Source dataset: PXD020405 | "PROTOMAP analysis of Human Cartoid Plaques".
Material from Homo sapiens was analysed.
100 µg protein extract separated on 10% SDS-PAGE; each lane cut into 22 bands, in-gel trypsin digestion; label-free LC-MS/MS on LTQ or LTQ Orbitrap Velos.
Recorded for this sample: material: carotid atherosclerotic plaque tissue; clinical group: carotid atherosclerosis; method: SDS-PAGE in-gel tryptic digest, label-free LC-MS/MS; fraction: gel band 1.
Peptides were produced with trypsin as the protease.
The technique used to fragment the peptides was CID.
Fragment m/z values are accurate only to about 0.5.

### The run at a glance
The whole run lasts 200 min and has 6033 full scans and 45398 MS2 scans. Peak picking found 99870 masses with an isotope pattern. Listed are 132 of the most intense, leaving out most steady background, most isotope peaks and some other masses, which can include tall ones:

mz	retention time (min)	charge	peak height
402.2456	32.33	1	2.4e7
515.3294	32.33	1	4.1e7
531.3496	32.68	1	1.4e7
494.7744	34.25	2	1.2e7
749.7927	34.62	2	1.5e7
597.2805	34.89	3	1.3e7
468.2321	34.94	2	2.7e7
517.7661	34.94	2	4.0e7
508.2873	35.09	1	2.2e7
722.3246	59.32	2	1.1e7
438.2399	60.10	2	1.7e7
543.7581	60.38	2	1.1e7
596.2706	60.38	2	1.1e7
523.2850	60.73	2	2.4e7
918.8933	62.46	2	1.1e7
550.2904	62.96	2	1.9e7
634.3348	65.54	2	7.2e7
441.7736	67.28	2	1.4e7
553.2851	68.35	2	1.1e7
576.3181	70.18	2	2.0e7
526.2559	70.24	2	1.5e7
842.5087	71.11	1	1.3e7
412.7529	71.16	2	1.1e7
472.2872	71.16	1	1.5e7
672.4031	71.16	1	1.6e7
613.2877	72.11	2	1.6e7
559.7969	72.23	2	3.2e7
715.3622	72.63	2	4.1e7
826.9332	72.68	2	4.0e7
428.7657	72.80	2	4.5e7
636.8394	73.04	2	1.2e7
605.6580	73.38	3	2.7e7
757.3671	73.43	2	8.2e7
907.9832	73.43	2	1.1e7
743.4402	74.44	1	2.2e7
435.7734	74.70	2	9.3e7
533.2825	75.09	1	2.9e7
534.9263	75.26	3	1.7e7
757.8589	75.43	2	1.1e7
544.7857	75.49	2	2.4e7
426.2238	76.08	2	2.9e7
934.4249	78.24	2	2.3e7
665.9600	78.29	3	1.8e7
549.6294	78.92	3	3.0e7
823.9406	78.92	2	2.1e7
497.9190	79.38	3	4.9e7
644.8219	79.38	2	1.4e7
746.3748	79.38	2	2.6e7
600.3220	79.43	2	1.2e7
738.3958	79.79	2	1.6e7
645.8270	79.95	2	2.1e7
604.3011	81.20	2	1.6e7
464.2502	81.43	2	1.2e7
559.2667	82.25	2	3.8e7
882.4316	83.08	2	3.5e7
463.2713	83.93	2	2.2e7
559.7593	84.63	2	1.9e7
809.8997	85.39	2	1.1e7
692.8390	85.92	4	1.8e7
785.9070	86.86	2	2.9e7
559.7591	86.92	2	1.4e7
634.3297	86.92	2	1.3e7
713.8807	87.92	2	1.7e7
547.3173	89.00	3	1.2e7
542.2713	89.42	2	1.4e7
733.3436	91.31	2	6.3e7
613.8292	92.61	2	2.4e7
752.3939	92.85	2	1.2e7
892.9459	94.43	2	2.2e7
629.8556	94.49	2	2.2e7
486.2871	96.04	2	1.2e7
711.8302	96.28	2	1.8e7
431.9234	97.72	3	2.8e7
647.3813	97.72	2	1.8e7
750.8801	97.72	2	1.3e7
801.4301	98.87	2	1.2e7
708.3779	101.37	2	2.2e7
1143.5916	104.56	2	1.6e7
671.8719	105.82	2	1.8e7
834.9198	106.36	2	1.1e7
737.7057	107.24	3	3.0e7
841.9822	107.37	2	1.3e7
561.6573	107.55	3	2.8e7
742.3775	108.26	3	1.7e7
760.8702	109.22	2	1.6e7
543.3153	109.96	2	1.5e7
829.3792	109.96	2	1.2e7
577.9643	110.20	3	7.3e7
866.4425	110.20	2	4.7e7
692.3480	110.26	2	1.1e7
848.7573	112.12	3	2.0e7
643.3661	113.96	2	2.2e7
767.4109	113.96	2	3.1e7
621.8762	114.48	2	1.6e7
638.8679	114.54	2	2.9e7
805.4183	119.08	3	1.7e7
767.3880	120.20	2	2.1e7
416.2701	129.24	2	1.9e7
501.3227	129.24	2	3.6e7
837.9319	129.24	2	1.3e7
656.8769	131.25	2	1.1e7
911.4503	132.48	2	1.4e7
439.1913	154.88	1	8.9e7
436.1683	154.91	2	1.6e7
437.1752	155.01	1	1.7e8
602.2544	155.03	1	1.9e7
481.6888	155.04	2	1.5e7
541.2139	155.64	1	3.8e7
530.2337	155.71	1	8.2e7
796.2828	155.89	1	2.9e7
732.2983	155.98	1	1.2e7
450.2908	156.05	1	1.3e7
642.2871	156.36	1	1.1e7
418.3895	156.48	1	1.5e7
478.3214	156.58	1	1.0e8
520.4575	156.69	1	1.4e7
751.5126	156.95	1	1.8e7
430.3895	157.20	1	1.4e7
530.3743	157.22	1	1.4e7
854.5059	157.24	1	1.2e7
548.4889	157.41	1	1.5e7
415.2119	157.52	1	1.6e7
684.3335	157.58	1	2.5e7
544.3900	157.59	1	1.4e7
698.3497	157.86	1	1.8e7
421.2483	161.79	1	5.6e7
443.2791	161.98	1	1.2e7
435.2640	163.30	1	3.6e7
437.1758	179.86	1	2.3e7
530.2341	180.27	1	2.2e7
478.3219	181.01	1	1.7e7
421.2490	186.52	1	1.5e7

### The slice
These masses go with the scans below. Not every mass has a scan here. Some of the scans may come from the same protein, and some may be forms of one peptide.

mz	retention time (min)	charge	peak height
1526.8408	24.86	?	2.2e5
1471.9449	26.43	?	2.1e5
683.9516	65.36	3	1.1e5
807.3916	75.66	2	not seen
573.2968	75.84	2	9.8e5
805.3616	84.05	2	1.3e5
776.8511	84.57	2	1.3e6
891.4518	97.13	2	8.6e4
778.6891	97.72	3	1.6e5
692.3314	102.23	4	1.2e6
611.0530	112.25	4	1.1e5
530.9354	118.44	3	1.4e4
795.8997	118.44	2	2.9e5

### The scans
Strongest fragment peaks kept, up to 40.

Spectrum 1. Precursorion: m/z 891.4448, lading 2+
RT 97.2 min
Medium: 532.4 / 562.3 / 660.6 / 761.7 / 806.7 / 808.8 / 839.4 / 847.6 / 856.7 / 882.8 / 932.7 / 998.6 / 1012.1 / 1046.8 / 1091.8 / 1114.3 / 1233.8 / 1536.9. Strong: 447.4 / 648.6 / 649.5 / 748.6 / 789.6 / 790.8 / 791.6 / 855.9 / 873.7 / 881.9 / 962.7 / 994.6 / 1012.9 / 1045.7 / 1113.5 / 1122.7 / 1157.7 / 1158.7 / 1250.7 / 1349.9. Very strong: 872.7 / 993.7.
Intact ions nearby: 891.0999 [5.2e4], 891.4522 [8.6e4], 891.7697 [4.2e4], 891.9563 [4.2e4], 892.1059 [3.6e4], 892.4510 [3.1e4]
Annotation:
532.4 b5
660.6 b6
789.6 b7
806.7 y14++
993.7 y9
994.6 y9 13C
1122.7 y10
1233.8 y11-NH3
1250.7 y11
1349.9 y12
1536.9 b14
Candidate peptides:
* VAYVVQEPGDYEVSVK, probability 0.90

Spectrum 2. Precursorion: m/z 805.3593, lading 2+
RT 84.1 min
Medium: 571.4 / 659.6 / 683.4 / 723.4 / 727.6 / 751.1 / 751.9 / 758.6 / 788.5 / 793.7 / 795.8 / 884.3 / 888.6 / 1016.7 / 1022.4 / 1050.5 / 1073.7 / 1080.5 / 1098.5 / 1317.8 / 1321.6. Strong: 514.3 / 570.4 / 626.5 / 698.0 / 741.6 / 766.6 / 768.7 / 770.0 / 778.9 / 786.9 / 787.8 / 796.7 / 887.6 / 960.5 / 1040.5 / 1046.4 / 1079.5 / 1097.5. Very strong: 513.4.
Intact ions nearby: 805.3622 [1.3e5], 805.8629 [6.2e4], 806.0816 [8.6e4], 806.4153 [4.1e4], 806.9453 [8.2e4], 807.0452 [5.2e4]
Annotation:
513.4 y5
514.3 y5 13C
626.5 y6
659.6 y11++
723.4 b5
727.6 y7
796.7 p-H2O++
887.6 y8
888.6 y8 13C
1016.7 y9
1079.5 b8-H2O
1097.5 b8
1098.5 b8 13C
1317.8 y11
Candidate peptides:
* YED(+57.02)EEC(+57.02)TLPIAGR, probability 0.25
* YEDE(+57.02)EC(+57.02)TLPIAGR, probability 0.25
* YEDEE(+57.02)C(+57.02)TLPIAGR, probability 0.20
The fragments leave the site open.

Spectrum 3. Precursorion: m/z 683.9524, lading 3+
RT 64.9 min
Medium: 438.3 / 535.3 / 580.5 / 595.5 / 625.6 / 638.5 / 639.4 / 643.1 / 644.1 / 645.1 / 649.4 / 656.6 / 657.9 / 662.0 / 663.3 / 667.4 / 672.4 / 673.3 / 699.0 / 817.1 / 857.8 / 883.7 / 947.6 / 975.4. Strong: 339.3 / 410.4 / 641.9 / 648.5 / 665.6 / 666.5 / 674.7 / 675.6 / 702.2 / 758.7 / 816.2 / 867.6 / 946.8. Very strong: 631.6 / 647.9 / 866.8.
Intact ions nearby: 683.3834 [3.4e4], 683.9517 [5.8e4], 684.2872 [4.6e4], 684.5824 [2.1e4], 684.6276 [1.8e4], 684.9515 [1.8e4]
Annotation:
535.3 b5
580.5 y10++
631.6 y16+++
638.5 b11-H2O++
645.1 y11++
648.5 b6
649.4 b6 13C
702.2 y12++
758.7 y13++
816.2 y14++
866.8 y15++
946.8 y16++
Candidate peptides:
* TGC(+57.02)TDINEC(+57.02)EIGAHNC(+71.04)GK, probability 0.35

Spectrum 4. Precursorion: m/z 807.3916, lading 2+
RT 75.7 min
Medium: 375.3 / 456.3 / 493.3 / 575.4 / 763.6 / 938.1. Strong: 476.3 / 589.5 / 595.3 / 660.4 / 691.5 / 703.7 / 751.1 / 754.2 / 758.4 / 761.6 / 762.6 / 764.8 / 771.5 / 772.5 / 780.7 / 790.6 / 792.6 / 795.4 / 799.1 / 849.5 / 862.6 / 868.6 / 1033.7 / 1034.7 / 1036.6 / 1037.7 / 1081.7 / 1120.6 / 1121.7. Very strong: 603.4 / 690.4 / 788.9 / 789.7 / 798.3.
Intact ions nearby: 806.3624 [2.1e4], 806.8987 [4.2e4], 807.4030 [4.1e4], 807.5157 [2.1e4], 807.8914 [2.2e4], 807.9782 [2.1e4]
Annotation: nothing assigned
Candidate peptides: no reliable match

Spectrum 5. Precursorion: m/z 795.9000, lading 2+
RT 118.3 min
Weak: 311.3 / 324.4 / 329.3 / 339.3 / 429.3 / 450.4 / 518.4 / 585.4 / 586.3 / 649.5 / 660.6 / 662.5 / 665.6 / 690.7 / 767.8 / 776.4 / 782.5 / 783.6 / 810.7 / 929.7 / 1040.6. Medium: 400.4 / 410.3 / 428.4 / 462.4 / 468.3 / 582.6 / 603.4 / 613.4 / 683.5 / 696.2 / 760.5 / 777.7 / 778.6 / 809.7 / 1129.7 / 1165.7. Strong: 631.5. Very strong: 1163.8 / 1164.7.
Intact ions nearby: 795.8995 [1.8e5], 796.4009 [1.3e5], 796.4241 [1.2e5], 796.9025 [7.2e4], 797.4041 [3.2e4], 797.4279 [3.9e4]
Annotation:
311.3 b4-H2O
329.3 b4
400.4 a5
410.3 b5-H2O
428.4 b5
429.3 b5 13C
462.4 y3
582.6 y9++
660.6 y11++
662.5 y5
696.2 y12++
760.5 y13++
782.5 b8
809.7 y6
810.7 y6 13C
929.7 b9
1129.7 b11
1163.8 y9
1164.7 y9 13C
Candidate peptides:
* AEAGVPAE(+57.02)FSIWTR, probability 0.75

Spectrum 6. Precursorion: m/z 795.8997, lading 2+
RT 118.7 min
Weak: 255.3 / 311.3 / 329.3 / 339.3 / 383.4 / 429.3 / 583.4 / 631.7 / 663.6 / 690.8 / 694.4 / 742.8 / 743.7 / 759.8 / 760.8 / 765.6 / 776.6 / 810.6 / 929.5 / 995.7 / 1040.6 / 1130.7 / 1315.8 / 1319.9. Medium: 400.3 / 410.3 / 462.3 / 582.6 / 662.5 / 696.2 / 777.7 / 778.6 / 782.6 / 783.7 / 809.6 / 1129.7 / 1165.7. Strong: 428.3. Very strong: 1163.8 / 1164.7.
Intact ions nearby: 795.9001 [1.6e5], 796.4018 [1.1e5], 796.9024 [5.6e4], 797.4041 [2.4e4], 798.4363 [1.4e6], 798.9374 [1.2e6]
Annotation:
311.3 b4-H2O
329.3 b4
400.3 a5
410.3 b5-H2O
428.3 b5
429.3 b5 13C
462.3 y3
582.6 y9++
662.5 y5
663.6 y5 13C
696.2 y12++
760.8 y13++
782.6 b8
809.6 y6
810.6 y6 13C
929.5 b9
995.7 y7
1129.7 b11
1130.7 b11 13C
1163.8 y9
1164.7 y9 13C
1315.8 b12
Candidate peptides:
* AEAGVPAE(+57.02)FSIWTR, probability 0.90

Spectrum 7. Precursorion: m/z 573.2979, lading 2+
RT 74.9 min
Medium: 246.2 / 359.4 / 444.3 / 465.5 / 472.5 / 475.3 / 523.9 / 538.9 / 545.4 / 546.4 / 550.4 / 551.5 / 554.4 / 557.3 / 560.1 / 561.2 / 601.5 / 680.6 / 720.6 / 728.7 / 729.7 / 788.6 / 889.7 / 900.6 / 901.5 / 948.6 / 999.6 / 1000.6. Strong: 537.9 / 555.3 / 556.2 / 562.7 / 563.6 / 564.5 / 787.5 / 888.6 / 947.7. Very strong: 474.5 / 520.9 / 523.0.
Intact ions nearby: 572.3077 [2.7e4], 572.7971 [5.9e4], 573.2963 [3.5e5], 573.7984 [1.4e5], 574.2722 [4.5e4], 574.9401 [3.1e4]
Annotation:
246.2 y2
359.4 y3
465.5 y7-H2O++
472.5 y4
474.5 y7++
523.0 y8++
545.4 b4
564.5 p-H2O++
601.5 y5
787.5 b6
788.6 b6 13C
900.6 b7
901.5 b7 13C
947.7 y7
948.6 y7 13C
999.6 b8
1000.6 b8 13C
Candidate peptides:
* TPC(+57.02)E(+57.02)EILVK, probability 0.70

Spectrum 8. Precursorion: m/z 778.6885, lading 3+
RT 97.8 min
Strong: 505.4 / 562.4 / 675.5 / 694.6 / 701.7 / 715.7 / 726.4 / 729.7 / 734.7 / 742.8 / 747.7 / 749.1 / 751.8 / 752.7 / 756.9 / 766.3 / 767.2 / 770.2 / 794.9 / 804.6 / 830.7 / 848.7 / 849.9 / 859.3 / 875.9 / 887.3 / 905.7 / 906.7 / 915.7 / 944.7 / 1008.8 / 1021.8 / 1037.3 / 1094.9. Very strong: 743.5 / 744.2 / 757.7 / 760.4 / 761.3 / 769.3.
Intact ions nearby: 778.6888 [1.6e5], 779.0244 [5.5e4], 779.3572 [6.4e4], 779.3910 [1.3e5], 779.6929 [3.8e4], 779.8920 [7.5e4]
Annotation:
562.4 y4
675.5 y5
715.7 b13++
756.9 b14-H2O++
766.3 b14++
804.6 y6
830.7 b15++
887.3 b16++
944.7 b17++
1008.8 b18++
1094.9 b19++
Candidate peptides:
* VHSPSGALEEC(+57.02)YVTEIDQD(+57.02)K, probability 0.20
* VHSPSGALEEC(+57.02)YVTEID(+57.02)QDK, probability 0.10
* VHSPSGALEEC(+57.02)YVTE(+57.02)IDQDK, probability 0.05
The fragments leave the site open.

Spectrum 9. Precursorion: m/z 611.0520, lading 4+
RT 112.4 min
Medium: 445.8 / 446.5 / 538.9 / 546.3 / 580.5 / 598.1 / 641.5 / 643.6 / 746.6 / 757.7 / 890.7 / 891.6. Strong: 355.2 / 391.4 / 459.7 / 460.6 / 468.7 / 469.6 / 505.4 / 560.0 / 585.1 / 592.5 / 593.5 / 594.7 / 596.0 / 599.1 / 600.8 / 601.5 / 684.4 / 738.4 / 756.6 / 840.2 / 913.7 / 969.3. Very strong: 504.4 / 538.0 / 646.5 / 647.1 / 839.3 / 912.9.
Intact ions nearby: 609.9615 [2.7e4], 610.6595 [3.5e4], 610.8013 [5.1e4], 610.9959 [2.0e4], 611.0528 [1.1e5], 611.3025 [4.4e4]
Annotation:
355.2 b4-NH3
391.4 y3
504.4 y4
505.4 y4 13C
560.0 b16+++
596.0 y10++
646.5 b18+++
839.3 b16++
912.9 b17++
969.3 b18++
Candidate peptides:
* VSGQGLHEGHTFEPAEFIIDTR isolated at M+1, probability 0.30
* VSGQ(+0.98)GLHEGHTFEPAEFIIDTR, probability 0.25
The 1 Da shift has two readings: isotope or deamidation.

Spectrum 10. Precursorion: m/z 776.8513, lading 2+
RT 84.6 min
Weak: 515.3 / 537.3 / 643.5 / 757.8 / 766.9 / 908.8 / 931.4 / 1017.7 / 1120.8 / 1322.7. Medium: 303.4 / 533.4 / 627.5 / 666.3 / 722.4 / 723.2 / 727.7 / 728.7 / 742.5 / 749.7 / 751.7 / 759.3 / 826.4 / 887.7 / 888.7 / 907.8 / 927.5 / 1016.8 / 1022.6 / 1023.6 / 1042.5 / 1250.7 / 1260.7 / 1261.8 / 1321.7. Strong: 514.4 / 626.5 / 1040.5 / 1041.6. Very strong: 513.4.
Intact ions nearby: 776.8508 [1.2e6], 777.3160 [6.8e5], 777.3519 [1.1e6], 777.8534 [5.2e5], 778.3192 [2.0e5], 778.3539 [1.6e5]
Annotation:
303.4 y3
513.4 y5
514.4 y5 13C
537.3 b4
626.5 y6
627.5 y6 13C
666.3 b5
727.7 y7
728.7 y7 13C
826.4 b6
887.7 y8
888.7 y8 13C
927.5 b7
1016.8 y9
1017.7 y9 13C
1022.6 b8-H2O
1023.6 b8-H2O 13C
1040.5 b8
1041.6 b8 13C
1250.7 b10
1260.7 y11
1261.8 y11 13C
1321.7 b11
1322.7 b11 13C
Candidate peptides:
* YEDEEC(+57.02)TLPIAGR, probability 0.99

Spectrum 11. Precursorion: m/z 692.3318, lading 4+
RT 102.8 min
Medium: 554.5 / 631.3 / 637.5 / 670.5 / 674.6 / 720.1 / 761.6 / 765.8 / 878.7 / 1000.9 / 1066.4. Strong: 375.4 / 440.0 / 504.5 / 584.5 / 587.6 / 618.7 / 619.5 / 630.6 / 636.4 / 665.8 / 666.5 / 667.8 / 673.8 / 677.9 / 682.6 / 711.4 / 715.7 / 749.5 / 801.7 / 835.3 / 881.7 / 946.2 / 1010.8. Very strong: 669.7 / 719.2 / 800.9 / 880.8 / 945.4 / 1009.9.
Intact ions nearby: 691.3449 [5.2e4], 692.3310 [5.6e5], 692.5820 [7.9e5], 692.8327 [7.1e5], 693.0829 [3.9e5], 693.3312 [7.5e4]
Annotation:
375.4 b8++
440.0 b9++
504.5 b10++
554.5 y9++
584.5 b11++
587.6 y14+++
630.6 y15+++
636.4 y5 or b7
665.8 b12++
669.7 y11++
673.8 y16+++
711.4 y17+++
715.7 b13++
719.2 y12++
749.5 b8
765.8 b14++
800.9 y13++
878.7 b9
880.8 y14++
945.4 y15++
1009.9 y16++
1066.4 y17++ or b19++
Candidate peptides:
* VHSPSGALEEC(+57.02)YVTEIDQDKYAVR, probability 0.90

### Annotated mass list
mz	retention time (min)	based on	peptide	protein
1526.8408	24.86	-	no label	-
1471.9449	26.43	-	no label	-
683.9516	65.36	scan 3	TGC(+57.02)TDINEC(+57.02)EIGAHNC(+71.04)GK (only a guess)	FBN1, if the peptide is right
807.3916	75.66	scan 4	no label	-
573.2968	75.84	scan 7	TPC(+57.02)E(+57.02)EILVK (uncertain)	FLNA, if the peptide is right
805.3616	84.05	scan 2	YED(+57.02)EEC(+57.02)TLPIAGR (only a guess)	FBN1, if the peptide is right
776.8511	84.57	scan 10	YEDEEC(+57.02)TLPIAGR	FBN1
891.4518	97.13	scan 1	VAYVVQEPGDYEVSVK	FLNA
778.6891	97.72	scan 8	VHSPSGALEEC(+57.02)YVTEIDQD(+57.02)K (only a guess)	FLNA, if the peptide is right
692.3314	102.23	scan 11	VHSPSGALEEC(+57.02)YVTEIDQDKYAVR	FLNA
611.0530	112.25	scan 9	VSGQGLHEGHTFEPAEFIIDTR isolated at M+1 (only a guess)	FLNA, if the peptide is right
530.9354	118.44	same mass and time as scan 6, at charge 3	AEAGVPAE(+57.02)FSIWTR	FLNA
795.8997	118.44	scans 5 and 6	AEAGVPAE(+57.02)FSIWTR	FLNA

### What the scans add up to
- Scans 1, 6 and 11: 3 peptides of Filamin-A (FLNA, P21333). These scans cover residues 2251-2264, 2295-2310 and 2368-2391 of its 2647 residues. Scans 5, 7, 8 and 9 may belong here too.